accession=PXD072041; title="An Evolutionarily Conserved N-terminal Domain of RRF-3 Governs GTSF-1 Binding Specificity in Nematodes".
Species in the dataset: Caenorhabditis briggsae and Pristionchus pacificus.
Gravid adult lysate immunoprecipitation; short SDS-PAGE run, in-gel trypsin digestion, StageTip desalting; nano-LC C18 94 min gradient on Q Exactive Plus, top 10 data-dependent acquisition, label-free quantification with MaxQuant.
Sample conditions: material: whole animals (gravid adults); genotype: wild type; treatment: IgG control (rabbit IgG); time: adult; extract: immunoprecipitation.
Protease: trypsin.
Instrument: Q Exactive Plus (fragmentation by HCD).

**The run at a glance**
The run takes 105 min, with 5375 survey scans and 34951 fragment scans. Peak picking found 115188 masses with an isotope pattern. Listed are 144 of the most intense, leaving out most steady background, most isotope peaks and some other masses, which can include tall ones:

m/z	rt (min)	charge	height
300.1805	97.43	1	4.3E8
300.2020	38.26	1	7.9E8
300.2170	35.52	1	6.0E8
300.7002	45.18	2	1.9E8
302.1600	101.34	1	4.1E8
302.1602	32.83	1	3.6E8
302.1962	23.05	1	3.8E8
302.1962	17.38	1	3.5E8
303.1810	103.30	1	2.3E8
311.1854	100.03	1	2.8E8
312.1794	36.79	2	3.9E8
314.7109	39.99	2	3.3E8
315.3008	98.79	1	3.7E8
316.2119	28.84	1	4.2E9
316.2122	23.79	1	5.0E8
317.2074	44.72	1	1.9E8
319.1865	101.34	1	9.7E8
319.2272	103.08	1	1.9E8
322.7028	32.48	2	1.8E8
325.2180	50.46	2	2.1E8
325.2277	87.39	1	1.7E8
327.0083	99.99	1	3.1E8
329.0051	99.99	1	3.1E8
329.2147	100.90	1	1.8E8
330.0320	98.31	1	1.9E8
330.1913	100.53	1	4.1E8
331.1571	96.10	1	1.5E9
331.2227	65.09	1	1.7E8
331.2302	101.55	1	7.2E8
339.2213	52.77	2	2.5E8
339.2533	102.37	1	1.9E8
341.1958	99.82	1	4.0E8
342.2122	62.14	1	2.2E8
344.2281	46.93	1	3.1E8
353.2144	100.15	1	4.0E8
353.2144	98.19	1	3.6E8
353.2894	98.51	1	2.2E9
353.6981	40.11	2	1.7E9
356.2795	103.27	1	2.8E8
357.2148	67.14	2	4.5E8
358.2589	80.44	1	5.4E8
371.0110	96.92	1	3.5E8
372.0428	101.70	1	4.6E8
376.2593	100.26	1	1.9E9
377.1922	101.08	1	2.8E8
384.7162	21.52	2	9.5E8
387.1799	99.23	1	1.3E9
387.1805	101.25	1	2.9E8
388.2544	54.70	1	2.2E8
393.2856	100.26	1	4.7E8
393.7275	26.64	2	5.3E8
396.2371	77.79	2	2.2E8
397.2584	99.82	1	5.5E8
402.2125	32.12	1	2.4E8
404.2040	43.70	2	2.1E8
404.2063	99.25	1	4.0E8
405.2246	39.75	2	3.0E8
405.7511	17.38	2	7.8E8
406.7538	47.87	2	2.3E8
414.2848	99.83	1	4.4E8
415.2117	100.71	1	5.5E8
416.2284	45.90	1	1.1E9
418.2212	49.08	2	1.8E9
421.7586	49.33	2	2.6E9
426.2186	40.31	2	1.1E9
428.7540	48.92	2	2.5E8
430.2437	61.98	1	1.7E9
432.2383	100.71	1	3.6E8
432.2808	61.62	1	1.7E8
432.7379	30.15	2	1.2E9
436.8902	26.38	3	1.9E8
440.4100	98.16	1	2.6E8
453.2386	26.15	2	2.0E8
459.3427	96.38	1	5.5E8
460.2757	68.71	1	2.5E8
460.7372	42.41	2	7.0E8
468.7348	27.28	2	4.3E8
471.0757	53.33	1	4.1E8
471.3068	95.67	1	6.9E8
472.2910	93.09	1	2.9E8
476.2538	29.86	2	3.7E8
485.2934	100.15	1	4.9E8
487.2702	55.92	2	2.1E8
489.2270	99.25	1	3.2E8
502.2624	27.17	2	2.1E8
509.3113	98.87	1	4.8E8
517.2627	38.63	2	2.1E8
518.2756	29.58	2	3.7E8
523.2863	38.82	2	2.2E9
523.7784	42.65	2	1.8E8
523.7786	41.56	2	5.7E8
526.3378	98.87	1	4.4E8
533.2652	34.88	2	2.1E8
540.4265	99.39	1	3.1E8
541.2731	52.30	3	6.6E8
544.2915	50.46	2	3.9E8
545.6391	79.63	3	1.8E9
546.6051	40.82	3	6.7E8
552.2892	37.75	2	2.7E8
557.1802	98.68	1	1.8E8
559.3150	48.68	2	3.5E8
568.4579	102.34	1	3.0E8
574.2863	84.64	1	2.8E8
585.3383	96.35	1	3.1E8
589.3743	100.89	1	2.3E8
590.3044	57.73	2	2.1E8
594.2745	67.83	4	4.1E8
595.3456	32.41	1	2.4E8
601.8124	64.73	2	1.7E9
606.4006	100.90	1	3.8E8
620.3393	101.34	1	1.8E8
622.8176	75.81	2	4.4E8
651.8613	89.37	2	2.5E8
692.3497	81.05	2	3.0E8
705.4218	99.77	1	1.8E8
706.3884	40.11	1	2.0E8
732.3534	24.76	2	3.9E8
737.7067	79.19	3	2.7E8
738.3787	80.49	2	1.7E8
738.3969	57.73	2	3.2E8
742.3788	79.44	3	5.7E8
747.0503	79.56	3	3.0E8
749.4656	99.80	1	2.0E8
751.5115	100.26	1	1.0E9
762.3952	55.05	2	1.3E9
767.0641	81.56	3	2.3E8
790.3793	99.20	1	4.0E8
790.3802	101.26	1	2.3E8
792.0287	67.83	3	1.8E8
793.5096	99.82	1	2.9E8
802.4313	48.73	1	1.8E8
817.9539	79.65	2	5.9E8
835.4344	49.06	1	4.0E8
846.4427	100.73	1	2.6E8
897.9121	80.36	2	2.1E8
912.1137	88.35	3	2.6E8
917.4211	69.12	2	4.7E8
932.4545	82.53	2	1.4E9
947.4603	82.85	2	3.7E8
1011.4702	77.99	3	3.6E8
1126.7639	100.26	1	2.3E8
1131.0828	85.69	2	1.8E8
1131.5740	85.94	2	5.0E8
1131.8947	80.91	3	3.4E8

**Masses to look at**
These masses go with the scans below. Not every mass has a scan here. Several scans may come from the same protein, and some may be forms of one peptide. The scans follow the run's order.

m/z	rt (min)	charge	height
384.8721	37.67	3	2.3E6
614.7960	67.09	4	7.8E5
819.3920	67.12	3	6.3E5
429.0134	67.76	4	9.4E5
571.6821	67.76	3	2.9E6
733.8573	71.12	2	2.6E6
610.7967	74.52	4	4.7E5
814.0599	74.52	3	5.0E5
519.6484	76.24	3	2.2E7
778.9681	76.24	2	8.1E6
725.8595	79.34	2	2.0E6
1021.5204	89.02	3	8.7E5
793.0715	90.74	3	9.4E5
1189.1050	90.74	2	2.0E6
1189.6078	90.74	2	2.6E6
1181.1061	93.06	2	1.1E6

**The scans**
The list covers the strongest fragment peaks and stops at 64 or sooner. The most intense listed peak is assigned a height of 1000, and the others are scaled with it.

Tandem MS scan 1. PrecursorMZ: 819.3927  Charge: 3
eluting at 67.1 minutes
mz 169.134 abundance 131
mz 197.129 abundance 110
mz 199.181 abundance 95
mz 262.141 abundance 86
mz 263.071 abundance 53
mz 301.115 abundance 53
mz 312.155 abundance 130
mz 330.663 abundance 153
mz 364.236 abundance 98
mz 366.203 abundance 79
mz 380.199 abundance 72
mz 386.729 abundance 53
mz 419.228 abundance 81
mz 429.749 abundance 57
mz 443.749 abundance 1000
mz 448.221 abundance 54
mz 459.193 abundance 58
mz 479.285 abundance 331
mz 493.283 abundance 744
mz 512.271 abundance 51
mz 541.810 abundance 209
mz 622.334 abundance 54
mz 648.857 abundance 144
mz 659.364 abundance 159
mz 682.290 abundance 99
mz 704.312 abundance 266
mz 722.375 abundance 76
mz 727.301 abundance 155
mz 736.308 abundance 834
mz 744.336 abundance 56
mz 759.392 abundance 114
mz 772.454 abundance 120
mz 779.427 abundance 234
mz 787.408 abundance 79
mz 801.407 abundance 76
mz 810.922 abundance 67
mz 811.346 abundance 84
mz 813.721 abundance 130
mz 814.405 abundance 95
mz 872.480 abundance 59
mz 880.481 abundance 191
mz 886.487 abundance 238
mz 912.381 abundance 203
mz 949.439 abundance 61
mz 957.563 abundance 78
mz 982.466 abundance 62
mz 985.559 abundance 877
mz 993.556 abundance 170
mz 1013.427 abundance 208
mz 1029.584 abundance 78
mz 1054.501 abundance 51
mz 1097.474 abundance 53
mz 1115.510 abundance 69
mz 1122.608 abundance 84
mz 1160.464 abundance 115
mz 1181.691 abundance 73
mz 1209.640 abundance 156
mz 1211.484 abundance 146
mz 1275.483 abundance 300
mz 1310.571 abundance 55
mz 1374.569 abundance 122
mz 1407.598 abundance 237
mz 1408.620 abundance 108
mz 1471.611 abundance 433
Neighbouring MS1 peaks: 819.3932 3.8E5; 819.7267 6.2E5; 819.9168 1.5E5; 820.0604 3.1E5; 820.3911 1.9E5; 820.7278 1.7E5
Shortlist: {"LLHSAHINVPVDM(ox)TTEM(ox)SWDK": "firm"}
Assigned peaks:
mz 169.134 abundance 131 id VP-CO internal
mz 197.129 abundance 110 id VP internal
mz 199.181 abundance 95 id a2
mz 262.141 abundance 86 id y2
mz 263.071 abundance 53 id DM(ox) internal
mz 301.115 abundance 53 id ?
mz 312.155 abundance 130 id PVD internal
mz 330.663 abundance 153 id ?
mz 364.236 abundance 98 id b3
mz 366.203 abundance 79 id ?
mz 380.199 abundance 72 id ?
mz 386.729 abundance 53 id b7^2
mz 419.228 abundance 81 id ?
mz 429.749 abundance 57 id ?
mz 443.749 abundance 1000 id b8^2
mz 448.221 abundance 54 id y3
mz 459.193 abundance 58 id PVDM(ox) internal
mz 479.285 abundance 331 id ?
mz 493.283 abundance 744 id b9^2
mz 512.271 abundance 51 id ?
mz 541.810 abundance 209 id b10^2
mz 622.334 abundance 54 id ?
mz 648.857 abundance 144 id b12^2
mz 659.364 abundance 159 id b6
mz 682.290 abundance 99 id y5
mz 704.312 abundance 266 id y12-CH4SO^2
mz 722.375 abundance 76 id b13^2
mz 727.301 abundance 155 id y12-H2O^2
mz 736.308 abundance 834 id y12^2
mz 744.336 abundance 56 id ?
mz 759.392 abundance 114 id ?
mz 772.454 abundance 120 id b7
mz 779.427 abundance 234 id ?
mz 787.408 abundance 79 id ?
mz 801.407 abundance 76 id ?
mz 810.922 abundance 67 id ?
mz 811.346 abundance 84 id ?
mz 813.721 abundance 130 id precursor-NH3^3
mz 814.405 abundance 95 id ?
mz 872.480 abundance 59 id ?
mz 880.481 abundance 191 id ?
mz 886.487 abundance 238 id b8
mz 912.381 abundance 203 id y7
mz 949.439 abundance 61 id ?
mz 957.563 abundance 78 id a9
mz 982.466 abundance 62 id ?
mz 985.559 abundance 877 id b9
mz 993.556 abundance 170 id ?
mz 1013.427 abundance 208 id y8
mz 1029.584 abundance 78 id ?
mz 1054.501 abundance 51 id ?
mz 1097.474 abundance 53 id ?
mz 1115.510 abundance 69 id y19^2
mz 1122.608 abundance 84 id ?
mz 1160.464 abundance 115 id y9
mz 1181.691 abundance 73 id b11
mz 1209.640 abundance 156 id ?
mz 1211.484 abundance 146 id y10-CH4SO
mz 1275.483 abundance 300 id y10
mz 1310.571 abundance 55 id ?
mz 1374.569 abundance 122 id y11
mz 1407.598 abundance 237 id ?
mz 1408.620 abundance 108 id ?
mz 1471.611 abundance 433 id y12

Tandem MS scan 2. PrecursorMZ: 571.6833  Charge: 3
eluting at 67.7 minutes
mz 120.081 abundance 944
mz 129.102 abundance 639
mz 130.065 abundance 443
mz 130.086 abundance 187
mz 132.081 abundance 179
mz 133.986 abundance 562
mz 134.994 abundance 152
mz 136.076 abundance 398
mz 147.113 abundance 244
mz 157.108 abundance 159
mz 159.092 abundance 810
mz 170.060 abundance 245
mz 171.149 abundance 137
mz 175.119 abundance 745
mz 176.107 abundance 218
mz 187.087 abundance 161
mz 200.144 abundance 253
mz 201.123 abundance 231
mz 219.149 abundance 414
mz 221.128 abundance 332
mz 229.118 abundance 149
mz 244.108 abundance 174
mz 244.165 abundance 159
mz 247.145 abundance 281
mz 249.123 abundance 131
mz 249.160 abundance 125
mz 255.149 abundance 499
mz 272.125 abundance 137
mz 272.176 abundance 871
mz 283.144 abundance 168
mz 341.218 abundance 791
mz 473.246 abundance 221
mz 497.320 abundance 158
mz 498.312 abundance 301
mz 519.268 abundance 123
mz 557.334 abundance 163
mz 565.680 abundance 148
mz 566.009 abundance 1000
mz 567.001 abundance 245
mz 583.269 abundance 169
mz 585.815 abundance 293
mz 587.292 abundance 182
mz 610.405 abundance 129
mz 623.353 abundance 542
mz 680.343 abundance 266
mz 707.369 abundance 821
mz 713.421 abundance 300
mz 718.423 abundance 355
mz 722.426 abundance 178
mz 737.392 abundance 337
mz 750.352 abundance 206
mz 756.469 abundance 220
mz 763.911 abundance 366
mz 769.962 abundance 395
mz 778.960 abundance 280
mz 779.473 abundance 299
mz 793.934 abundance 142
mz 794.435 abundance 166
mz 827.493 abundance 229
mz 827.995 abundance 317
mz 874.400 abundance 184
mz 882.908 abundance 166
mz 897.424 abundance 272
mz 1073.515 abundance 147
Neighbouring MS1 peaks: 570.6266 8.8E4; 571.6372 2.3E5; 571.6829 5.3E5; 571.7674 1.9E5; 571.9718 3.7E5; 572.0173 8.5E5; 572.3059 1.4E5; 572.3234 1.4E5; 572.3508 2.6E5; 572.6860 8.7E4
Shortlist: {"RIVQLQTRPVSFLR": "firm"}
Assigned peaks:
mz 120.081 abundance 944 id imm F
mz 129.102 abundance 639 id ?
mz 130.065 abundance 443 id ?
mz 130.086 abundance 187 id ?
mz 132.081 abundance 179 id ?
mz 133.986 abundance 562 id ?
mz 134.994 abundance 152 id ?
mz 136.076 abundance 398 id ?
mz 147.113 abundance 244 id ?
mz 157.108 abundance 159 id y1-H2O
mz 159.092 abundance 810 id ?
mz 170.060 abundance 245 id ?
mz 171.149 abundance 137 id ?
mz 175.119 abundance 745 id y1
mz 176.107 abundance 218 id ?
mz 187.087 abundance 161 id ?
mz 200.144 abundance 253 id ?
mz 201.123 abundance 231 id ?
mz 219.149 abundance 414 id ?
mz 221.128 abundance 332 id ?
mz 229.118 abundance 149 id ?
mz 244.108 abundance 174 id ?
mz 244.165 abundance 159 id ?
mz 247.145 abundance 281 id ?
mz 249.123 abundance 131 id ?
mz 249.160 abundance 125 id b4^2
mz 255.149 abundance 499 id ?
mz 272.125 abundance 137 id ?
mz 272.176 abundance 871 id ?
mz 283.144 abundance 168 id ?
mz 341.218 abundance 791 id IVQ internal
mz 473.246 abundance 221 id ?
mz 497.320 abundance 158 id b4
mz 498.312 abundance 301 id b8^2
mz 519.268 abundance 123 id ?
mz 557.334 abundance 163 id ?
mz 565.680 abundance 148 id precursor-H2O^3
mz 566.009 abundance 1000 id precursor-NH3^3
mz 567.001 abundance 245 id ?
mz 583.269 abundance 169 id ?
mz 585.815 abundance 293 id ?
mz 587.292 abundance 182 id ?
mz 610.405 abundance 129 id b5
mz 623.353 abundance 542 id ?
mz 680.343 abundance 266 id ?
mz 707.369 abundance 821 id ?
mz 713.421 abundance 300 id b12^2
mz 718.423 abundance 355 id y6
mz 722.426 abundance 178 id y12^2
mz 737.392 abundance 337 id ?
mz 750.352 abundance 206 id ?
mz 756.469 abundance 220 id ?
mz 763.911 abundance 366 id ?
mz 769.962 abundance 395 id b13^2
mz 778.960 abundance 280 id y13^2
mz 779.473 abundance 299 id ?
mz 793.934 abundance 142 id ?
mz 794.435 abundance 166 id ?
mz 827.493 abundance 229 id ?
mz 827.995 abundance 317 id ?
mz 874.400 abundance 184 id ?
mz 882.908 abundance 166 id ?
mz 897.424 abundance 272 id ?
mz 1073.515 abundance 147 id ?

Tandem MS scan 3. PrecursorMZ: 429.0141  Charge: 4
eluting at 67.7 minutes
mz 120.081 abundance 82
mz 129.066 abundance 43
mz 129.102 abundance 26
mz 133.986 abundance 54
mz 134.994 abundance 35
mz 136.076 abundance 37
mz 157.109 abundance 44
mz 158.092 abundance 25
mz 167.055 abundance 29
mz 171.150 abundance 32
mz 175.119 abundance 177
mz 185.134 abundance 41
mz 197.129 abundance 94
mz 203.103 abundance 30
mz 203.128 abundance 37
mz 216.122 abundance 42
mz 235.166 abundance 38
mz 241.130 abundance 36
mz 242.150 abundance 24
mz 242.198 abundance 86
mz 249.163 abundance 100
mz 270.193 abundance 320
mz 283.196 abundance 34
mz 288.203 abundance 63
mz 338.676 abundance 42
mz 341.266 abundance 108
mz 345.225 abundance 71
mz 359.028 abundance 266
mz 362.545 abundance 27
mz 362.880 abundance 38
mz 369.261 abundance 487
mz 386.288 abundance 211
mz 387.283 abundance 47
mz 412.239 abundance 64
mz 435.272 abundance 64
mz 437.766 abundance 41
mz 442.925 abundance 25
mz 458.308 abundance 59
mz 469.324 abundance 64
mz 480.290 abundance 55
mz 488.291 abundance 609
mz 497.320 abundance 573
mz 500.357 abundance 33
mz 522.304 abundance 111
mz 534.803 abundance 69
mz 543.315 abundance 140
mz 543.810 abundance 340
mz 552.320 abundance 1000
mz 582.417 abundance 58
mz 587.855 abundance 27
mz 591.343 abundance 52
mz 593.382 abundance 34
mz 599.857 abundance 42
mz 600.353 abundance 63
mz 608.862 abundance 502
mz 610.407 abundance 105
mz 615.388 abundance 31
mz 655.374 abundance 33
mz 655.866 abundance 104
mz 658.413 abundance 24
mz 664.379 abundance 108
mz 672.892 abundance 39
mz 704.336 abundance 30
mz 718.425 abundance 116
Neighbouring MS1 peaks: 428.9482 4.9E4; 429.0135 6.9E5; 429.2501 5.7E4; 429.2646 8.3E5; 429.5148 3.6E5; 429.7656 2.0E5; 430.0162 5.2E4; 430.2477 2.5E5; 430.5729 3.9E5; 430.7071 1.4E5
The same neutral mass as scan 2, at another charge and at about the same time. Recurring here: scan 2's b4, b4^2, b5, y1 and y6.
Shortlist: {"RIVQLQTRPVSFLR": "firm"}
Assigned peaks:
mz 120.081 abundance 82 id imm F
mz 129.066 abundance 43 id ?
mz 129.102 abundance 26 id ?
mz 133.986 abundance 54 id ?
mz 134.994 abundance 35 id ?
mz 136.076 abundance 37 id ?
mz 157.109 abundance 44 id y1-H2O
mz 158.092 abundance 25 id y1-NH3
mz 167.055 abundance 29 id ?
mz 171.150 abundance 32 id ?
mz 175.119 abundance 177 id y1
mz 185.134 abundance 41 id b3^2
mz 197.129 abundance 94 id PV internal
mz 203.103 abundance 30 id ?
mz 203.128 abundance 37 id ?
mz 216.122 abundance 42 id ?
mz 235.166 abundance 38 id ?
mz 241.130 abundance 36 id ?
mz 242.150 abundance 24 id QL internal
mz 242.198 abundance 86 id a2
mz 249.163 abundance 100 id b4^2
mz 270.193 abundance 320 id b2
mz 283.196 abundance 34 id ?
mz 288.203 abundance 63 id y2
mz 338.676 abundance 42 id ?
mz 341.266 abundance 108 id a3
mz 345.225 abundance 71 id ?
mz 359.028 abundance 266 id ?
mz 362.545 abundance 27 id ?
mz 362.880 abundance 38 id ?
mz 369.261 abundance 487 id b3
mz 386.288 abundance 211 id ?
mz 387.283 abundance 47 id ?
mz 412.239 abundance 64 id ?
mz 435.272 abundance 64 id y3
mz 437.766 abundance 41 id y7^2
mz 442.925 abundance 25 id ?
mz 458.308 abundance 59 id ?
mz 469.324 abundance 64 id a4
mz 480.290 abundance 55 id b4-NH3
mz 488.291 abundance 609 id y8^2
mz 497.320 abundance 573 id b4
mz 500.357 abundance 33 id ?
mz 522.304 abundance 111 id y4
mz 534.803 abundance 69 id ?
mz 543.315 abundance 140 id y9-H2O^2
mz 543.810 abundance 340 id y9-NH3^2
mz 552.320 abundance 1000 id y9^2
mz 582.417 abundance 58 id ?
mz 587.855 abundance 27 id b10-NH3^2
mz 591.343 abundance 52 id ?
mz 593.382 abundance 34 id b5-NH3
mz 599.857 abundance 42 id y10-H2O^2
mz 600.353 abundance 63 id y10-NH3^2
mz 608.862 abundance 502 id y10^2
mz 610.407 abundance 105 id b5
mz 615.388 abundance 31 id ?
mz 655.374 abundance 33 id ?
mz 655.866 abundance 104 id ?
mz 658.413 abundance 24 id ?
mz 664.379 abundance 108 id y11-NH3^2
mz 672.892 abundance 39 id y11^2
mz 704.336 abundance 30 id ?
mz 718.425 abundance 116 id y6

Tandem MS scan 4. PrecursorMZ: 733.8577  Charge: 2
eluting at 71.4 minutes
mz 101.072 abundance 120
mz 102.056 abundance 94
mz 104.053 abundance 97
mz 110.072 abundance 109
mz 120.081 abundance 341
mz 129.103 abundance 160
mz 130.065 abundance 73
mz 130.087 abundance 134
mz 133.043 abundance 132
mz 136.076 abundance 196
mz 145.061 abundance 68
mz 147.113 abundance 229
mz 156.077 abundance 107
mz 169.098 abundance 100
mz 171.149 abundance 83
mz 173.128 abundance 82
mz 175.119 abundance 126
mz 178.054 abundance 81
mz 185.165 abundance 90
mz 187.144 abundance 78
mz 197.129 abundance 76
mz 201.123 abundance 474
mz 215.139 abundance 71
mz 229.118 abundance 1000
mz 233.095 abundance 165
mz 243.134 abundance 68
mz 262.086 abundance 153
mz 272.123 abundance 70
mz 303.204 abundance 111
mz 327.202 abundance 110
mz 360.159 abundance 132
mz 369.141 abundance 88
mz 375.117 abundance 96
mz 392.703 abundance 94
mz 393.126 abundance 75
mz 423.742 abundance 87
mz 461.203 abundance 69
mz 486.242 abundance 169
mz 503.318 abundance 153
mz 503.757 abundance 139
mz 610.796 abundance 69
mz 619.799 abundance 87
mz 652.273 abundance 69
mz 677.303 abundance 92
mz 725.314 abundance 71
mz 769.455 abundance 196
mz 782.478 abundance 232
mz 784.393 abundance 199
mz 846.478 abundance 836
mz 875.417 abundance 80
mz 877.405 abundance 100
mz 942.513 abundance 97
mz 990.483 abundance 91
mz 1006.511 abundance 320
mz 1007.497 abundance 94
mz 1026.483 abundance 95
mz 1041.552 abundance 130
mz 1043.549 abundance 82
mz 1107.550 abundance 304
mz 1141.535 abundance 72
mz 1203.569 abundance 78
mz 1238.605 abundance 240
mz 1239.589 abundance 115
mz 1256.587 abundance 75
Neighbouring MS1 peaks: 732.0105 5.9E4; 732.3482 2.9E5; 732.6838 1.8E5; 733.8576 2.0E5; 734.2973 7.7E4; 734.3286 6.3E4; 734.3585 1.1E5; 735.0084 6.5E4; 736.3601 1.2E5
Shortlist: {"VEMTC(cam)PM(ox)VSLGVK": "firm"}
Assigned peaks:
mz 101.072 abundance 120 id ?
mz 102.056 abundance 94 id imm E
mz 104.053 abundance 97 id imm M
mz 110.072 abundance 109 id ?
mz 120.081 abundance 341 id ?
mz 129.103 abundance 160 id y1-H2O
mz 130.065 abundance 73 id ?
mz 130.087 abundance 134 id y1-NH3
mz 133.043 abundance 132 id imm C(cam)
mz 136.076 abundance 196 id ?
mz 145.061 abundance 68 id ?
mz 147.113 abundance 229 id y1
mz 156.077 abundance 107 id ?
mz 169.098 abundance 100 id ?
mz 171.149 abundance 83 id ?
mz 173.128 abundance 82 id ?
mz 175.119 abundance 126 id ?
mz 178.054 abundance 81 id ?
mz 185.165 abundance 90 id ?
mz 187.144 abundance 78 id ?
mz 197.129 abundance 76 id ?
mz 201.123 abundance 474 id a2
mz 215.139 abundance 71 id ?
mz 229.118 abundance 1000 id b2
mz 233.095 abundance 165 id MT internal
mz 243.134 abundance 68 id ?
mz 262.086 abundance 153 id TC(cam) internal
mz 272.123 abundance 70 id ?
mz 303.204 abundance 111 id y3
mz 327.202 abundance 110 id ?
mz 360.159 abundance 132 id b3
mz 369.141 abundance 88 id ?
mz 375.117 abundance 96 id MTC(cam)-H2O internal
mz 392.703 abundance 94 id ?
mz 393.126 abundance 75 id MTC(cam) internal
mz 423.742 abundance 87 id y8^2
mz 461.203 abundance 69 id b4
mz 486.242 abundance 169 id ?
mz 503.318 abundance 153 id y5
mz 503.757 abundance 139 id y9^2
mz 610.796 abundance 69 id y11-H2O^2
mz 619.799 abundance 87 id y11^2
mz 652.273 abundance 69 id ?
mz 677.303 abundance 92 id ?
mz 725.314 abundance 71 id ?
mz 769.455 abundance 196 id ?
mz 782.478 abundance 232 id y8-CH4SO
mz 784.393 abundance 199 id ?
mz 846.478 abundance 836 id y8
mz 875.417 abundance 80 id ?
mz 877.405 abundance 100 id ?
mz 942.513 abundance 97 id y9-CH4SO
mz 990.483 abundance 91 id ?
mz 1006.511 abundance 320 id y9
mz 1007.497 abundance 94 id ?
mz 1026.483 abundance 95 id ?
mz 1041.552 abundance 130 id ?
mz 1043.549 abundance 82 id ?
mz 1107.550 abundance 304 id y10
mz 1141.535 abundance 72 id ?
mz 1203.569 abundance 78 id ?
mz 1238.605 abundance 240 id y11
mz 1239.589 abundance 115 id ?
mz 1256.587 abundance 75 id ?

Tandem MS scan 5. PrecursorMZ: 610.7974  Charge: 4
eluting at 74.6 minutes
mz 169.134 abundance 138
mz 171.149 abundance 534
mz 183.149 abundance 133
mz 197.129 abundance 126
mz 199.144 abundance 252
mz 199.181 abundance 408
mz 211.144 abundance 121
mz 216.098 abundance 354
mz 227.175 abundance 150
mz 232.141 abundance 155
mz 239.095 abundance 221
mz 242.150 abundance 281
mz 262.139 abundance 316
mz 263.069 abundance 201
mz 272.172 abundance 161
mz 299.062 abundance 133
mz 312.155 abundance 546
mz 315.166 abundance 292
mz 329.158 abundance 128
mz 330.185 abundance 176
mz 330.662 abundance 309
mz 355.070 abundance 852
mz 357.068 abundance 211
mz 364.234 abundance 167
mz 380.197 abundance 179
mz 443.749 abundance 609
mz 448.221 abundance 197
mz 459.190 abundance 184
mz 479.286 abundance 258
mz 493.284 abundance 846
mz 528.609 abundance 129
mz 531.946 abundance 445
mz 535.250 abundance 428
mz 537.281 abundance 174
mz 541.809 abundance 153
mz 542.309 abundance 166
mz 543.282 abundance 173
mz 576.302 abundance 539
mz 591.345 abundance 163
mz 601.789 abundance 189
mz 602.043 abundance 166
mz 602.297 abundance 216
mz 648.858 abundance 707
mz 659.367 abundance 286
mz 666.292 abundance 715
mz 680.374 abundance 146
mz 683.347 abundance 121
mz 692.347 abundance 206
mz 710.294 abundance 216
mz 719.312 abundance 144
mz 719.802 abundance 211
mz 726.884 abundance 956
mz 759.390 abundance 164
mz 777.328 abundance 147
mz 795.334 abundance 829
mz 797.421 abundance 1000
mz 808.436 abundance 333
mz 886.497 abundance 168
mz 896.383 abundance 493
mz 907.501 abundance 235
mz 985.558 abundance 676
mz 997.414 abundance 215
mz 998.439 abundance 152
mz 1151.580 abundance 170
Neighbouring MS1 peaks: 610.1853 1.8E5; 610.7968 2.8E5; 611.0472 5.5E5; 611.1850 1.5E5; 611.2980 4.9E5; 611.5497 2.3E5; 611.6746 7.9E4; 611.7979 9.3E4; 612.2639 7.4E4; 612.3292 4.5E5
Compared with scan 1, this peptide measures about 16.00 Da lighter. Shared peaks include that scan's b8, b8^2, b9, b9^2, b10^2, b12^2, y2 and y3. Shifted by that mass: scan 1's y5 to 666.292, y7 to 896.383.
Shortlist: {"LLHSAHINVPVDM(ox)TTEMSWDK": "firm"}
Assigned peaks:
mz 169.134 abundance 138 id VP-CO internal
mz 171.149 abundance 534 id ?
mz 183.149 abundance 133 id ?
mz 197.129 abundance 126 id VP internal
mz 199.144 abundance 252 id ?
mz 199.181 abundance 408 id a2
mz 211.144 abundance 121 id ?
mz 216.098 abundance 354 id y3-NH3^2
mz 227.175 abundance 150 id b2
mz 232.141 abundance 155 id ?
mz 239.095 abundance 221 id ?
mz 242.150 abundance 281 id ?
mz 262.139 abundance 316 id y2
mz 263.069 abundance 201 id DM(ox) internal
mz 272.172 abundance 161 id ?
mz 299.062 abundance 133 id ?
mz 312.155 abundance 546 id PVD internal
mz 315.166 abundance 292 id ?
mz 329.158 abundance 128 id ?
mz 330.185 abundance 176 id b6^2
mz 330.662 abundance 309 id ?
mz 355.070 abundance 852 id ?
mz 357.068 abundance 211 id ?
mz 364.234 abundance 167 id b3
mz 380.197 abundance 179 id ?
mz 443.749 abundance 609 id b8^2
mz 448.221 abundance 197 id y3
mz 459.190 abundance 184 id PVDM(ox) internal
mz 479.286 abundance 258 id ?
mz 493.284 abundance 846 id b9^2
mz 528.609 abundance 129 id ?
mz 531.946 abundance 445 id ?
mz 535.250 abundance 428 id y4
mz 537.281 abundance 174 id ?
mz 541.809 abundance 153 id b10^2
mz 542.309 abundance 166 id b10^2 13C
mz 543.282 abundance 173 id ?
mz 576.302 abundance 539 id ?
mz 591.345 abundance 163 id b11^2
mz 601.789 abundance 189 id ?
mz 602.043 abundance 166 id ?
mz 602.297 abundance 216 id ?
mz 648.858 abundance 707 id b12^2
mz 659.367 abundance 286 id b6
mz 666.292 abundance 715 id y5
mz 680.374 abundance 146 id ?
mz 683.347 abundance 121 id ?
mz 692.347 abundance 206 id ?
mz 710.294 abundance 216 id ?
mz 719.312 abundance 144 id y12-H2O^2
mz 719.802 abundance 211 id y12-NH3^2
mz 726.884 abundance 956 id ?
mz 759.390 abundance 164 id ?
mz 777.328 abundance 147 id y6-H2O
mz 795.334 abundance 829 id y6
mz 797.421 abundance 1000 id ?
mz 808.436 abundance 333 id ?
mz 886.497 abundance 168 id b8
mz 896.383 abundance 493 id y7
mz 907.501 abundance 235 id ?
mz 985.558 abundance 676 id b9
mz 997.414 abundance 215 id ?
mz 998.439 abundance 152 id ?
mz 1151.580 abundance 170 id ?

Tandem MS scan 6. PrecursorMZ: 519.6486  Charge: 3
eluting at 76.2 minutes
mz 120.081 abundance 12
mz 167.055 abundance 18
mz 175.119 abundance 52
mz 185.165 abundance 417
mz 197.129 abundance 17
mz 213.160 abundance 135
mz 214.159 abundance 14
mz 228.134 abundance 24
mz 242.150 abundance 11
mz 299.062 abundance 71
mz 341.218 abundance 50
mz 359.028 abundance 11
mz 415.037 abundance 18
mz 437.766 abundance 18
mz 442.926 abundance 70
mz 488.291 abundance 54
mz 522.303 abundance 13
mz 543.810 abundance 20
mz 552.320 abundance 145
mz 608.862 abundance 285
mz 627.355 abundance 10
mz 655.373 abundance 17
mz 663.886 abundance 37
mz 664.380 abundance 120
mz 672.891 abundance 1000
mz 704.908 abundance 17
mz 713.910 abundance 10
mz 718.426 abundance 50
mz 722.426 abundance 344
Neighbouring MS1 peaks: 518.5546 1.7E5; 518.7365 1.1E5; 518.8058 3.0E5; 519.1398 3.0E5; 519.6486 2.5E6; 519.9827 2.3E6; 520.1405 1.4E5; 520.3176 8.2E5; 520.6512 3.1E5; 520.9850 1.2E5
Compared with scan 3, this peptide measures about 156.10 Da lighter. Recurring here: scan 3's y1, y4, y6, y7^2, y8^2, y9^2, y10^2 and y11^2. Shifted by that mass: scan 3's b3 to 213.160 (b2 here), b4 to 341.218 (b3 here).
Shortlist: {"IVQLQTRPVSFLR": "firm"}
Assigned peaks:
mz 120.081 abundance 12 id imm F
mz 167.055 abundance 18 id ?
mz 175.119 abundance 52 id y1
mz 185.165 abundance 417 id a2
mz 197.129 abundance 17 id PV internal
mz 213.160 abundance 135 id b2
mz 214.159 abundance 14 id ?
mz 228.134 abundance 24 id VQ internal
mz 242.150 abundance 11 id QL internal
mz 299.062 abundance 71 id ?
mz 341.218 abundance 50 id b3
mz 359.028 abundance 11 id ?
mz 415.037 abundance 18 id ?
mz 437.766 abundance 18 id y7^2
mz 442.926 abundance 70 id ?
mz 488.291 abundance 54 id y8^2
mz 522.303 abundance 13 id y4
mz 543.810 abundance 20 id y9-NH3^2
mz 552.320 abundance 145 id y9^2
mz 608.862 abundance 285 id y10^2
mz 627.355 abundance 10 id ?
mz 655.373 abundance 17 id ?
mz 663.886 abundance 37 id y11-H2O^2
mz 664.380 abundance 120 id y11-NH3^2
mz 672.891 abundance 1000 id y11^2
mz 704.908 abundance 17 id ?
mz 713.910 abundance 10 id y12-NH3^2
mz 718.426 abundance 50 id y6
mz 722.426 abundance 344 id y12^2

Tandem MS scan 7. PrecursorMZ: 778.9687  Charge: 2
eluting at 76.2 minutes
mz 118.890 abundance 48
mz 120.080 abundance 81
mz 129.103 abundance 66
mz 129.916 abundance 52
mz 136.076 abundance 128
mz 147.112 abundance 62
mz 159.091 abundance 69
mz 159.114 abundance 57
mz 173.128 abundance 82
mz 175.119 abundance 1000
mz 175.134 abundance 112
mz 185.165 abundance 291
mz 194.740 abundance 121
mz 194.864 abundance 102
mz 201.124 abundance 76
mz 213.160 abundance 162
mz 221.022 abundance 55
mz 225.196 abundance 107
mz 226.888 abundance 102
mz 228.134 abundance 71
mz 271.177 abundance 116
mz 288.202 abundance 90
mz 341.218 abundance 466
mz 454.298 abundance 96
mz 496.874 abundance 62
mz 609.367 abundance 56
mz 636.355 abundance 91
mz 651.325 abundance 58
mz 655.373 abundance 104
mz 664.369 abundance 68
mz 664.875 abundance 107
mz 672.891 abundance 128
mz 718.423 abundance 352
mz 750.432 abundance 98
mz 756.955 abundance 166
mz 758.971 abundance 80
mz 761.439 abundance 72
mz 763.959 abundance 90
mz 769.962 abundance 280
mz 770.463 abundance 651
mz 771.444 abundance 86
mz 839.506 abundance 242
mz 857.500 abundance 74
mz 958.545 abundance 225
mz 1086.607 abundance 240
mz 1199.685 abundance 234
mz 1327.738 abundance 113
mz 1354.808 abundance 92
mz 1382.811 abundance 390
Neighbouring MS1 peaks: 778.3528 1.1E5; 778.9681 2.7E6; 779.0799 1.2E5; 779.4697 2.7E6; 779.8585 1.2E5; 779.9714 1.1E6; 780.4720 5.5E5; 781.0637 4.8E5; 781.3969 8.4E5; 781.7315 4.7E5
Same neutral mass as scan 6, in a different charge state and at about the same time. Shared peaks include that scan's b2, b3, y1, y6 and y11^2.
Shortlist: {"IVQLQTRPVSFLR": "firm"}
Assigned peaks:
mz 118.890 abundance 48 id ?
mz 120.080 abundance 81 id imm F
mz 129.103 abundance 66 id ?
mz 129.916 abundance 52 id ?
mz 136.076 abundance 128 id ?
mz 147.112 abundance 62 id ?
mz 159.091 abundance 69 id ?
mz 159.114 abundance 57 id ?
mz 173.128 abundance 82 id ?
mz 175.119 abundance 1000 id y1
mz 175.134 abundance 112 id ?
mz 185.165 abundance 291 id a2
mz 194.740 abundance 121 id ?
mz 194.864 abundance 102 id ?
mz 201.124 abundance 76 id ?
mz 213.160 abundance 162 id b2
mz 221.022 abundance 55 id ?
mz 225.196 abundance 107 id ?
mz 226.888 abundance 102 id ?
mz 228.134 abundance 71 id VQ internal
mz 271.177 abundance 116 id y2-NH3
mz 288.202 abundance 90 id y2
mz 341.218 abundance 466 id b3
mz 454.298 abundance 96 id b4
mz 496.874 abundance 62 id ?
mz 609.367 abundance 56 id ?
mz 636.355 abundance 91 id ?
mz 651.325 abundance 58 id ?
mz 655.373 abundance 104 id ?
mz 664.369 abundance 68 id y11-NH3^2
mz 664.875 abundance 107 id y11-NH3^2 13C
mz 672.891 abundance 128 id y11^2
mz 718.423 abundance 352 id y6
mz 750.432 abundance 98 id ?
mz 756.955 abundance 166 id ?
mz 758.971 abundance 80 id ?
mz 761.439 abundance 72 id ?
mz 763.959 abundance 90 id ?
mz 769.962 abundance 280 id precursor-H2O^2
mz 770.463 abundance 651 id ?
mz 771.444 abundance 86 id ?
mz 839.506 abundance 242 id b7
mz 857.500 abundance 74 id y7-NH3
mz 958.545 abundance 225 id y8-NH3
mz 1086.607 abundance 240 id y9-NH3
mz 1199.685 abundance 234 id y10-NH3
mz 1327.738 abundance 113 id y11-NH3
mz 1354.808 abundance 92 id ?
mz 1382.811 abundance 390 id b12

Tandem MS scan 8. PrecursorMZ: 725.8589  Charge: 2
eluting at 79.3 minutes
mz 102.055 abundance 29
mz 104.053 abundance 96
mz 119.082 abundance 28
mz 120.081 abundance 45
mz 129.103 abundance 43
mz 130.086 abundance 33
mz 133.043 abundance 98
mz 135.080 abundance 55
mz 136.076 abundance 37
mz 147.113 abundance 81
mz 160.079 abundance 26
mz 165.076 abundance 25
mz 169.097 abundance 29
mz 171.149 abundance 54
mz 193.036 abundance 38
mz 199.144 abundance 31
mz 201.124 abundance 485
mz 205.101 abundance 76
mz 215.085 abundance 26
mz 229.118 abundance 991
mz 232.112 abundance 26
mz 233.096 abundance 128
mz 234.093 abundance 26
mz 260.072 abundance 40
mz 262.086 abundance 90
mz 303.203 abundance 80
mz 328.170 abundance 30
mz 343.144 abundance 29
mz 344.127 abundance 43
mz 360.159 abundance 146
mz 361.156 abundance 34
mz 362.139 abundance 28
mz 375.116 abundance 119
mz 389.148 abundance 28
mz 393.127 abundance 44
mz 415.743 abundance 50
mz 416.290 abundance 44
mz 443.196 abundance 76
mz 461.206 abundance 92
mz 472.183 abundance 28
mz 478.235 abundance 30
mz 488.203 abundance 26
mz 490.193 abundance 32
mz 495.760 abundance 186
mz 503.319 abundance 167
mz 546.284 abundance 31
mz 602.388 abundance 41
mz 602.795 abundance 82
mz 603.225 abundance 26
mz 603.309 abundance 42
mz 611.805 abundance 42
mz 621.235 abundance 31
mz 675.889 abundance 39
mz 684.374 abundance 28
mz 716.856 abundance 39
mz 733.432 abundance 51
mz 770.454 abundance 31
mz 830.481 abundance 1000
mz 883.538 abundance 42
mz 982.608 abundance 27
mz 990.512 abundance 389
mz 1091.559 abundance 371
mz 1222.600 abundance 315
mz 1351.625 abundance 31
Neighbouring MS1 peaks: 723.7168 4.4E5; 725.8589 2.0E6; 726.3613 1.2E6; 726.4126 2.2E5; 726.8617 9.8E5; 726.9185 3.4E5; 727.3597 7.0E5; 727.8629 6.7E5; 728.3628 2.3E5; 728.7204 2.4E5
Against scan 4, this peptide measures about 16.00 Da lighter. Recurring here: scan 4's b2, b3, b4, y1, y3 and y5. Moved by the same mass, divided by the ion's charge: that scan's y8 to 830.481, y8^2 to 415.743, y9 to 990.512, y9^2 to 495.760, y10 to 1091.559.
Shortlist: {"VEMTC(cam)PMVSLGVK": "firm"}
Assigned peaks:
mz 102.055 abundance 29 id imm E
mz 104.053 abundance 96 id imm M
mz 119.082 abundance 28 id ?
mz 120.081 abundance 45 id ?
mz 129.103 abundance 43 id y1-H2O
mz 130.086 abundance 33 id y1-NH3
mz 133.043 abundance 98 id imm C(cam)
mz 135.080 abundance 55 id ?
mz 136.076 abundance 37 id ?
mz 147.113 abundance 81 id y1
mz 160.079 abundance 26 id ?
mz 165.076 abundance 25 id ?
mz 169.097 abundance 29 id ?
mz 171.149 abundance 54 id ?
mz 193.036 abundance 38 id ?
mz 199.144 abundance 31 id ?
mz 201.124 abundance 485 id a2
mz 205.101 abundance 76 id MT-CO internal
mz 215.085 abundance 26 id MT-H2O internal
mz 229.118 abundance 991 id b2
mz 232.112 abundance 26 id ?
mz 233.096 abundance 128 id MT internal
mz 234.093 abundance 26 id ?
mz 260.072 abundance 40 id ?
mz 262.086 abundance 90 id TC(cam) internal
mz 303.203 abundance 80 id y3
mz 328.170 abundance 30 id PMV internal
mz 343.144 abundance 29 id ?
mz 344.127 abundance 43 id EMT-H2O internal
mz 360.159 abundance 146 id b3
mz 361.156 abundance 34 id ?
mz 362.139 abundance 28 id EMT internal
mz 375.116 abundance 119 id MTC(cam)-H2O internal
mz 389.148 abundance 28 id ?
mz 393.127 abundance 44 id MTC(cam) internal
mz 415.743 abundance 50 id y8^2
mz 416.290 abundance 44 id y4
mz 443.196 abundance 76 id b4-H2O
mz 461.206 abundance 92 id b4
mz 472.183 abundance 28 id ?
mz 478.235 abundance 30 id ?
mz 488.203 abundance 26 id C(cam)PMV internal
mz 490.193 abundance 32 id ?
mz 495.760 abundance 186 id y9^2
mz 503.319 abundance 167 id y5
mz 546.284 abundance 31 id y10^2
mz 602.388 abundance 41 id y6
mz 602.795 abundance 82 id y11-H2O^2
mz 603.225 abundance 26 id b5-H2O
mz 603.309 abundance 42 id ?
mz 611.805 abundance 42 id y11^2
mz 621.235 abundance 31 id b5
mz 675.889 abundance 39 id ?
mz 684.374 abundance 28 id ?
mz 716.856 abundance 39 id precursor-H2O^2
mz 733.432 abundance 51 id y7
mz 770.454 abundance 31 id ?
mz 830.481 abundance 1000 id y8
mz 883.538 abundance 42 id ?
mz 982.608 abundance 27 id ?
mz 990.512 abundance 389 id y9
mz 1091.559 abundance 371 id y10
mz 1222.600 abundance 315 id y11
mz 1351.625 abundance 31 id ?

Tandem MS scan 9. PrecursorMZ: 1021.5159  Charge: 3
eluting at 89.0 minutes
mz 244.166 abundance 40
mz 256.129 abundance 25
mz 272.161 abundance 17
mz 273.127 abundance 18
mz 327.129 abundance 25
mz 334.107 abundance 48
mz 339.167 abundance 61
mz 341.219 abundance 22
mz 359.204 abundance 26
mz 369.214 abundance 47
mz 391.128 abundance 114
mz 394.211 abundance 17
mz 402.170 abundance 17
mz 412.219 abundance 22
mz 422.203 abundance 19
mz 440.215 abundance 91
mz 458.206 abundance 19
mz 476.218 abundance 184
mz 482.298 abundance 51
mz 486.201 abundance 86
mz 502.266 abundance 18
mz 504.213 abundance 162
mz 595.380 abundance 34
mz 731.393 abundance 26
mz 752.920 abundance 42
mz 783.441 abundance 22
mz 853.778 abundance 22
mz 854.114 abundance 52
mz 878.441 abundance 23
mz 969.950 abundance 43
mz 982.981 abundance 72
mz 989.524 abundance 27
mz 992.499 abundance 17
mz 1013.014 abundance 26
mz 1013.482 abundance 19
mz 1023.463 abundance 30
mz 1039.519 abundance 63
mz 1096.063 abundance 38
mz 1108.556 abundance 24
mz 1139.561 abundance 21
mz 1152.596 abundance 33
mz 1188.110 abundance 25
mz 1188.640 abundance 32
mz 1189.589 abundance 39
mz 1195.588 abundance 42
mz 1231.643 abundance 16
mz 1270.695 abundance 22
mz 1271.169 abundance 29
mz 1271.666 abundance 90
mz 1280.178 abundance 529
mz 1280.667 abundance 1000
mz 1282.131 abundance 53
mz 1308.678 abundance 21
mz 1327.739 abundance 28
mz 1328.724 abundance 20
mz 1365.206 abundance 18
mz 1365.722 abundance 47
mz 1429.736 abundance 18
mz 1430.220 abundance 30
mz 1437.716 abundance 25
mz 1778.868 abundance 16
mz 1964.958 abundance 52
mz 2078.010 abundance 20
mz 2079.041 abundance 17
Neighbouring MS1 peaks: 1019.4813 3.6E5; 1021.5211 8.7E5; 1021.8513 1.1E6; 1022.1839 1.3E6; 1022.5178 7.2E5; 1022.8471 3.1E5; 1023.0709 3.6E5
Shortlist: {"GM(ox)EGIPSALLIGENNLEISFEKTEETPK": "firm"}
Assigned peaks:
mz 244.166 abundance 40 id y2
mz 256.129 abundance 25 id PSA internal
mz 272.161 abundance 17 id SAL internal
mz 273.127 abundance 18 id ?
mz 327.129 abundance 25 id b4-CH4SO
mz 334.107 abundance 48 id b3
mz 339.167 abundance 61 id ?
mz 341.219 abundance 22 id ?
mz 359.204 abundance 26 id ?
mz 369.214 abundance 47 id IPSA internal
mz 391.128 abundance 114 id b4
mz 394.211 abundance 17 id ?
mz 402.170 abundance 17 id ?
mz 412.219 abundance 22 id ?
mz 422.203 abundance 19 id ?
mz 440.215 abundance 91 id b5-CH4SO
mz 458.206 abundance 19 id ?
mz 476.218 abundance 184 id a5
mz 482.298 abundance 51 id PSALL internal
mz 486.201 abundance 86 id b5-H2O
mz 502.266 abundance 18 id ?
mz 504.213 abundance 162 id b5
mz 595.380 abundance 34 id PSALLI internal
mz 731.393 abundance 26 id ?
mz 752.920 abundance 42 id ?
mz 783.441 abundance 22 id ?
mz 853.778 abundance 22 id ?
mz 854.114 abundance 52 id ?
mz 878.441 abundance 23 id ?
mz 969.950 abundance 43 id ?
mz 982.981 abundance 72 id y17^2
mz 989.524 abundance 27 id ?
mz 992.499 abundance 17 id ?
mz 1013.014 abundance 26 id ?
mz 1013.482 abundance 19 id ?
mz 1023.463 abundance 30 id ?
mz 1039.519 abundance 63 id y18^2
mz 1096.063 abundance 38 id y19^2
mz 1108.556 abundance 24 id y9
mz 1139.561 abundance 21 id ?
mz 1152.596 abundance 33 id y20^2
mz 1188.110 abundance 25 id y21^2
mz 1188.640 abundance 32 id ?
mz 1189.589 abundance 39 id ?
mz 1195.588 abundance 42 id y10
mz 1231.643 abundance 16 id y22^2
mz 1270.695 abundance 22 id ?
mz 1271.169 abundance 29 id y23-H2O^2
mz 1271.666 abundance 90 id y23-NH3^2
mz 1280.178 abundance 529 id y23^2
mz 1280.667 abundance 1000 id ?
mz 1282.131 abundance 53 id ?
mz 1308.678 abundance 21 id y11
mz 1327.739 abundance 28 id ?
mz 1328.724 abundance 20 id ?
mz 1365.206 abundance 18 id y25^2
mz 1365.722 abundance 47 id ?
mz 1429.736 abundance 18 id y26^2
mz 1430.220 abundance 30 id ?
mz 1437.716 abundance 25 id y12
mz 1778.868 abundance 16 id y15
mz 1964.958 abundance 52 id y17
mz 2078.010 abundance 20 id y18
mz 2079.041 abundance 17 id ?

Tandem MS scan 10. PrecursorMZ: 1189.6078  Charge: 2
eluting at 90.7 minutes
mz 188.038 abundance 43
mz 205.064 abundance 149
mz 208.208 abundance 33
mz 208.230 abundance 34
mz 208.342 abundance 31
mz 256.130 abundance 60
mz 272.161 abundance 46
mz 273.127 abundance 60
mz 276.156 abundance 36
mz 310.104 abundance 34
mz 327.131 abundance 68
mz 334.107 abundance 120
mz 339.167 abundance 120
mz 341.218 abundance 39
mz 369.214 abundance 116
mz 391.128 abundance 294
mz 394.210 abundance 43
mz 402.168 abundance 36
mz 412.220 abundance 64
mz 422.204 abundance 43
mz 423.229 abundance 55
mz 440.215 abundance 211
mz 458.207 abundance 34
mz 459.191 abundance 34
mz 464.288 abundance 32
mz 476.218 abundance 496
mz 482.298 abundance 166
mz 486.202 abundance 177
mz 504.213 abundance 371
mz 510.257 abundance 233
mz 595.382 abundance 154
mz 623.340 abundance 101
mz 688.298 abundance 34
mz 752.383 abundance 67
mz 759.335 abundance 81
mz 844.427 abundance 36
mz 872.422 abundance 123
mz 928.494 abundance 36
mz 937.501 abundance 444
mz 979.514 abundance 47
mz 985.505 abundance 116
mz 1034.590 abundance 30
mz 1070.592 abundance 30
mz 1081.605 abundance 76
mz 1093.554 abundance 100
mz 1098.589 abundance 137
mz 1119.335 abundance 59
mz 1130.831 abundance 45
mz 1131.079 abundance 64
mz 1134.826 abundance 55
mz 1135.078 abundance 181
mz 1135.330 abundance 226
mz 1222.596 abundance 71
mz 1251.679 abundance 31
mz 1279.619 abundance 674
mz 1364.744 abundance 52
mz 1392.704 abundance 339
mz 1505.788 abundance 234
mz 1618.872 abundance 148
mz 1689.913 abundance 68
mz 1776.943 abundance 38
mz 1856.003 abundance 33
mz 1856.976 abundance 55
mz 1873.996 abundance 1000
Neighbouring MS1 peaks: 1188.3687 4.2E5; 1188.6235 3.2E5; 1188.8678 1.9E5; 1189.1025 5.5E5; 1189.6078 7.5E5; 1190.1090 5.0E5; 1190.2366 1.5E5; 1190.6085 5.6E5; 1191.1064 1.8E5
Shortlist: {"GM(ox)EGIPSALLIGENNLEISFEK with an M+1 precursor": "firm"}
Assigned peaks:
mz 188.038 abundance 43 id ?
mz 205.064 abundance 149 id b2
mz 208.208 abundance 33 id ?
mz 208.230 abundance 34 id ?
mz 208.342 abundance 31 id ?
mz 256.130 abundance 60 id PSA internal
mz 272.161 abundance 46 id SAL internal
mz 273.127 abundance 60 id ?
mz 276.156 abundance 36 id y2
mz 310.104 abundance 34 id ?
mz 327.131 abundance 68 id b4-CH4SO
mz 334.107 abundance 120 id b3
mz 339.167 abundance 120 id ?
mz 341.218 abundance 39 id ?
mz 369.214 abundance 116 id IPSA internal
mz 391.128 abundance 294 id b4
mz 394.210 abundance 43 id ?
mz 402.168 abundance 36 id ?
mz 412.220 abundance 64 id ?
mz 422.204 abundance 43 id ?
mz 423.229 abundance 55 id y3
mz 440.215 abundance 211 id b5-CH4SO
mz 458.207 abundance 34 id ?
mz 459.191 abundance 34 id ?
mz 464.288 abundance 32 id ?
mz 476.218 abundance 496 id a5
mz 482.298 abundance 166 id PSALL internal
mz 486.202 abundance 177 id b5-H2O
mz 504.213 abundance 371 id b5
mz 510.257 abundance 233 id y4
mz 595.382 abundance 154 id PSALLI internal
mz 623.340 abundance 101 id y5
mz 688.298 abundance 34 id b7
mz 752.383 abundance 67 id y6
mz 759.335 abundance 81 id b8
mz 844.427 abundance 36 id a9
mz 872.422 abundance 123 id b9
mz 928.494 abundance 36 id y17-H2O^2
mz 937.501 abundance 444 id y17^2
mz 979.514 abundance 47 id y8
mz 985.505 abundance 116 id b10
mz 1034.590 abundance 30 id b11-CH4SO
mz 1070.592 abundance 30 id a11
mz 1081.605 abundance 76 id ?
mz 1093.554 abundance 100 id y9
mz 1098.589 abundance 137 id b11
mz 1119.335 abundance 59 id ?
mz 1130.831 abundance 45 id ?
mz 1131.079 abundance 64 id ?
mz 1134.826 abundance 55 id ?
mz 1135.078 abundance 181 id ?
mz 1135.330 abundance 226 id ?
mz 1222.596 abundance 71 id y10
mz 1251.679 abundance 31 id ?
mz 1279.619 abundance 674 id y11
mz 1364.744 abundance 52 id ?
mz 1392.704 abundance 339 id y12
mz 1505.788 abundance 234 id y13
mz 1618.872 abundance 148 id y14
mz 1689.913 abundance 68 id y15
mz 1776.943 abundance 38 id y16
mz 1856.003 abundance 33 id ?
mz 1856.976 abundance 55 id y17-NH3
mz 1873.996 abundance 1000 id y17

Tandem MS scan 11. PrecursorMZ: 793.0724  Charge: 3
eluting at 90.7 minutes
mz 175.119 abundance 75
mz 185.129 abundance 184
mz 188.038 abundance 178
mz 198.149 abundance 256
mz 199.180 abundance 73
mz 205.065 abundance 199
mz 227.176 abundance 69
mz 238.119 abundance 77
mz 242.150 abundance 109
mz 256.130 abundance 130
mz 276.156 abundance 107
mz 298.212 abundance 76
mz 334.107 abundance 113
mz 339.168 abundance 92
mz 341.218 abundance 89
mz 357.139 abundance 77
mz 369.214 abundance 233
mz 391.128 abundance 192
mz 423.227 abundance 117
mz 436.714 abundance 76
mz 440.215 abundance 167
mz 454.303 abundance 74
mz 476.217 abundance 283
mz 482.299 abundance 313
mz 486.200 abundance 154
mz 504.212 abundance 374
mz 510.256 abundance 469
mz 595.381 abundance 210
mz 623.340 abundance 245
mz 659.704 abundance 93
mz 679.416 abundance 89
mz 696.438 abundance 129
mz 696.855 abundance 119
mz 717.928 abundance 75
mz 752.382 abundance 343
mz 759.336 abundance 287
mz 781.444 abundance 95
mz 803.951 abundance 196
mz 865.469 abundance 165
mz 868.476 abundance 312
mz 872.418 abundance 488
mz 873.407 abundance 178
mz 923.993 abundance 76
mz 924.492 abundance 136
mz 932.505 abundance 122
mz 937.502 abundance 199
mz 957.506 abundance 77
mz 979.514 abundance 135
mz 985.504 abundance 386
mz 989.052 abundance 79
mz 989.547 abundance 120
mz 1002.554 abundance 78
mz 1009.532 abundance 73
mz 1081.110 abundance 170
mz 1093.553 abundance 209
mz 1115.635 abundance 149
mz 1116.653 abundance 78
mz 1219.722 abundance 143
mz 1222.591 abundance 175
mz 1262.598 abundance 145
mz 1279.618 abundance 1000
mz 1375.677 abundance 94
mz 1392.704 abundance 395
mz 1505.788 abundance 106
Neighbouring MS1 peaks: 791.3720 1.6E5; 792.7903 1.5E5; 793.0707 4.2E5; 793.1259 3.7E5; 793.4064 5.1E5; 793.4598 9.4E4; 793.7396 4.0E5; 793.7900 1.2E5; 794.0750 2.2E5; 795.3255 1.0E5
Compared with scan 9, the neutral mass is about 685.33 Da lighter. Shared peaks include that scan's b3, b4 and b5. Moved by the same mass: scan 9's y9 to 423.227 (y3 here), y10 to 510.256 (y4 here), y11 to 623.340 (y5 here), y12 to 752.382 (y6 here), y15 to 1093.553 (y9 here).
Shortlist: {"GM(ox)EGIPSALLIGENNLEISFEK": "firm"}
Assigned peaks:
mz 175.119 abundance 75 id ?
mz 185.129 abundance 184 id AL internal
mz 188.038 abundance 178 id ?
mz 198.149 abundance 256 id ?
mz 199.180 abundance 73 id LL-CO internal
mz 205.065 abundance 199 id b2
mz 227.176 abundance 69 id LL internal
mz 238.119 abundance 77 id PSA-H2O internal
mz 242.150 abundance 109 id ?
mz 256.130 abundance 130 id PSA internal
mz 276.156 abundance 107 id y2
mz 298.212 abundance 76 id ALL internal
mz 334.107 abundance 113 id b3
mz 339.168 abundance 92 id ?
mz 341.218 abundance 89 id ?
mz 357.139 abundance 77 id ?
mz 369.214 abundance 233 id IPSA internal
mz 391.128 abundance 192 id b4
mz 423.227 abundance 117 id y3
mz 436.714 abundance 76 id ?
mz 440.215 abundance 167 id b5-CH4SO
mz 454.303 abundance 74 id ?
mz 476.217 abundance 283 id a5
mz 482.299 abundance 313 id PSALL internal
mz 486.200 abundance 154 id b5-H2O
mz 504.212 abundance 374 id b5
mz 510.256 abundance 469 id y4
mz 595.381 abundance 210 id PSALLI internal
mz 623.340 abundance 245 id y5
mz 659.704 abundance 93 id ?
mz 679.416 abundance 89 id ?
mz 696.438 abundance 129 id ?
mz 696.855 abundance 119 id y12^2
mz 717.928 abundance 75 id ?
mz 752.382 abundance 343 id y6
mz 759.336 abundance 287 id b8
mz 781.444 abundance 95 id ?
mz 803.951 abundance 196 id ?
mz 865.469 abundance 165 id y7
mz 868.476 abundance 312 id ?
mz 872.418 abundance 488 id b9
mz 873.407 abundance 178 id ?
mz 923.993 abundance 76 id ?
mz 924.492 abundance 136 id ?
mz 932.505 abundance 122 id ?
mz 937.502 abundance 199 id y17^2
mz 957.506 abundance 77 id a10
mz 979.514 abundance 135 id y8
mz 985.504 abundance 386 id b10
mz 989.052 abundance 79 id ?
mz 989.547 abundance 120 id ?
mz 1002.554 abundance 78 id ?
mz 1009.532 abundance 73 id ?
mz 1081.110 abundance 170 id ?
mz 1093.553 abundance 209 id y9
mz 1115.635 abundance 149 id ?
mz 1116.653 abundance 78 id ?
mz 1219.722 abundance 143 id ?
mz 1222.591 abundance 175 id y10
mz 1262.598 abundance 145 id y11-NH3
mz 1279.618 abundance 1000 id y11
mz 1375.677 abundance 94 id y12-NH3
mz 1392.704 abundance 395 id y12
mz 1505.788 abundance 106 id y13

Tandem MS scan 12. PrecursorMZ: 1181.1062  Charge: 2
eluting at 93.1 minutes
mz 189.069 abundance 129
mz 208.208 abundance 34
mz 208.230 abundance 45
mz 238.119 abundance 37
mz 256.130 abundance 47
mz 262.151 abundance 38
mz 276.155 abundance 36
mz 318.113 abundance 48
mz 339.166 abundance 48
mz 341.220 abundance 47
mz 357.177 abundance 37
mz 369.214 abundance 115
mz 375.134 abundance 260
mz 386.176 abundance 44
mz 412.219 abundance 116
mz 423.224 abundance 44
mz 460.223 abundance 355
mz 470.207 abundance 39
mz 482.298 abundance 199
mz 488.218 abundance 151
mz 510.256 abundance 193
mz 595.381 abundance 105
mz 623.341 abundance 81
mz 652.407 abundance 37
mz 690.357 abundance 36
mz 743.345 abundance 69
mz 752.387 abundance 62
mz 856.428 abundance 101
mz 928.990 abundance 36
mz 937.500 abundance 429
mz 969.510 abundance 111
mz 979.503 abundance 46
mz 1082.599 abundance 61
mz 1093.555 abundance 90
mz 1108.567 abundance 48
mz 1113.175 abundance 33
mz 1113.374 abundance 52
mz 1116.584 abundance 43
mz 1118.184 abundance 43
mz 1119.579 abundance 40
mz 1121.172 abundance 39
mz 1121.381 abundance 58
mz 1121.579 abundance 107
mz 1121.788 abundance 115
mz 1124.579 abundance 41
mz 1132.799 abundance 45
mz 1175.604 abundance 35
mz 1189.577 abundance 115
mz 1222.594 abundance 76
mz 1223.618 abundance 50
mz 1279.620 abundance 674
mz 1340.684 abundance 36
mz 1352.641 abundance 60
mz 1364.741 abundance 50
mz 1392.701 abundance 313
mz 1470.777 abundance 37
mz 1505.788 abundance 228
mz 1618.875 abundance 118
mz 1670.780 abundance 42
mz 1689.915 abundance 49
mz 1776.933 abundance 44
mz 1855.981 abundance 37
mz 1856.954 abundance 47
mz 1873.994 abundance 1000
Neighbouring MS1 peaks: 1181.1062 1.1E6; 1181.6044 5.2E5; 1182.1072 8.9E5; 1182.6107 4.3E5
Against scan 11, this peptide measures about 16.00 Da lighter. Recurring here: scan 11's y6, y8, y9, y10, y11, y12, y13 and y17^2. Moved by the same mass: scan 11's b2 to 189.069, b3 to 318.113, b4 to 375.134, b5 to 488.218, b8 to 743.345.
Shortlist: {"GMEGIPSALLIGENNLEISFEK": "firm"}
Assigned peaks:
mz 189.069 abundance 129 id b2
mz 208.208 abundance 34 id ?
mz 208.230 abundance 45 id ?
mz 238.119 abundance 37 id PSA-H2O internal
mz 256.130 abundance 47 id PSA internal
mz 262.151 abundance 38 id ?
mz 276.155 abundance 36 id y2
mz 318.113 abundance 48 id b3
mz 339.166 abundance 48 id NLE-H2O internal
mz 341.220 abundance 47 id ?
mz 357.177 abundance 37 id NLE internal
mz 369.214 abundance 115 id IPSA internal
mz 375.134 abundance 260 id b4
mz 386.176 abundance 44 id ?
mz 412.219 abundance 116 id ?
mz 423.224 abundance 44 id y3
mz 460.223 abundance 355 id a5
mz 470.207 abundance 39 id b5-H2O
mz 482.298 abundance 199 id PSALL internal
mz 488.218 abundance 151 id b5
mz 510.256 abundance 193 id y4
mz 595.381 abundance 105 id PSALLI internal
mz 623.341 abundance 81 id y5
mz 652.407 abundance 37 id ?
mz 690.357 abundance 36 id ?
mz 743.345 abundance 69 id b8
mz 752.387 abundance 62 id y6
mz 856.428 abundance 101 id b9
mz 928.990 abundance 36 id y17-NH3^2
mz 937.500 abundance 429 id y17^2
mz 969.510 abundance 111 id b10
mz 979.503 abundance 46 id y8
mz 1082.599 abundance 61 id b11
mz 1093.555 abundance 90 id y9
mz 1108.567 abundance 48 id ?
mz 1113.175 abundance 33 id ?
mz 1113.374 abundance 52 id ?
mz 1116.584 abundance 43 id ?
mz 1118.184 abundance 43 id ?
mz 1119.579 abundance 40 id ?
mz 1121.172 abundance 39 id ?
mz 1121.381 abundance 58 id ?
mz 1121.579 abundance 107 id ?
mz 1121.788 abundance 115 id ?
mz 1124.579 abundance 41 id ?
mz 1132.799 abundance 45 id ?
mz 1175.604 abundance 35 id ?
mz 1189.577 abundance 115 id ?
mz 1222.594 abundance 76 id y10
mz 1223.618 abundance 50 id ?
mz 1279.620 abundance 674 id y11
mz 1340.684 abundance 36 id ?
mz 1352.641 abundance 60 id ?
mz 1364.741 abundance 50 id ?
mz 1392.701 abundance 313 id y12
mz 1470.777 abundance 37 id ?
mz 1505.788 abundance 228 id y13
mz 1618.875 abundance 118 id y14
mz 1670.780 abundance 42 id ?
mz 1689.915 abundance 49 id y15
mz 1776.933 abundance 44 id y16
mz 1855.981 abundance 37 id y17-H2O
mz 1856.954 abundance 47 id y17-NH3
mz 1873.994 abundance 1000 id y17

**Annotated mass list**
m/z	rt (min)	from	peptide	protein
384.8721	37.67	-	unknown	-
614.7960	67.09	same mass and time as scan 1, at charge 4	LLHSAHINVPVDM(ox)TTEM(ox)SWDK	Uncharacterized protein (A0A454XUG5)
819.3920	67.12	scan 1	LLHSAHINVPVDM(ox)TTEM(ox)SWDK	Uncharacterized protein (A0A454XUG5)
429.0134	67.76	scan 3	RIVQLQTRPVSFLR	Uncharacterized protein (A0A454XUG5)
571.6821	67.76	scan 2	RIVQLQTRPVSFLR	Uncharacterized protein (A0A454XUG5)
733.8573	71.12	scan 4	VEMTC(cam)PM(ox)VSLGVK	Uncharacterized protein (A0A454XUG5)
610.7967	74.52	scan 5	LLHSAHINVPVDM(ox)TTEMSWDK	Uncharacterized protein (A0A454XUG5)
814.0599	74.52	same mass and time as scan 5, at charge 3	LLHSAHINVPVDM(ox)TTEMSWDK	Uncharacterized protein (A0A454XUG5)
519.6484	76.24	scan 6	IVQLQTRPVSFLR	Uncharacterized protein (A0A454XUG5)
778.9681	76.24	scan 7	IVQLQTRPVSFLR	Uncharacterized protein (A0A454XUG5)
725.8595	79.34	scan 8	VEMTC(cam)PMVSLGVK	Uncharacterized protein (A0A454XUG5)
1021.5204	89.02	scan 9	GM(ox)EGIPSALLIGENNLEISFEKTEETPK	Uncharacterized protein (A0A454XUG5)
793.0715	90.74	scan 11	GM(ox)EGIPSALLIGENNLEISFEK	Uncharacterized protein (A0A454XUG5)
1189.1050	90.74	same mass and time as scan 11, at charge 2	GM(ox)EGIPSALLIGENNLEISFEK	Uncharacterized protein (A0A454XUG5)
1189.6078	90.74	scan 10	GM(ox)EGIPSALLIGENNLEISFEK with an M+1 precursor	Uncharacterized protein (A0A454XUG5)
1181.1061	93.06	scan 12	GMEGIPSALLIGENNLEISFEK	Uncharacterized protein (A0A454XUG5)

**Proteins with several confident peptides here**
- Scans 1, 2, 3, 4, 5, 6, 7, 8, 9, 10, 11 and 12: 6 peptides of Uncharacterized protein (WBGene00111438, A0A454XUG5, Pristionchus pacificus). These scans cover residues 932-965, 981-994 and 1050-1077 of its 1709 residues.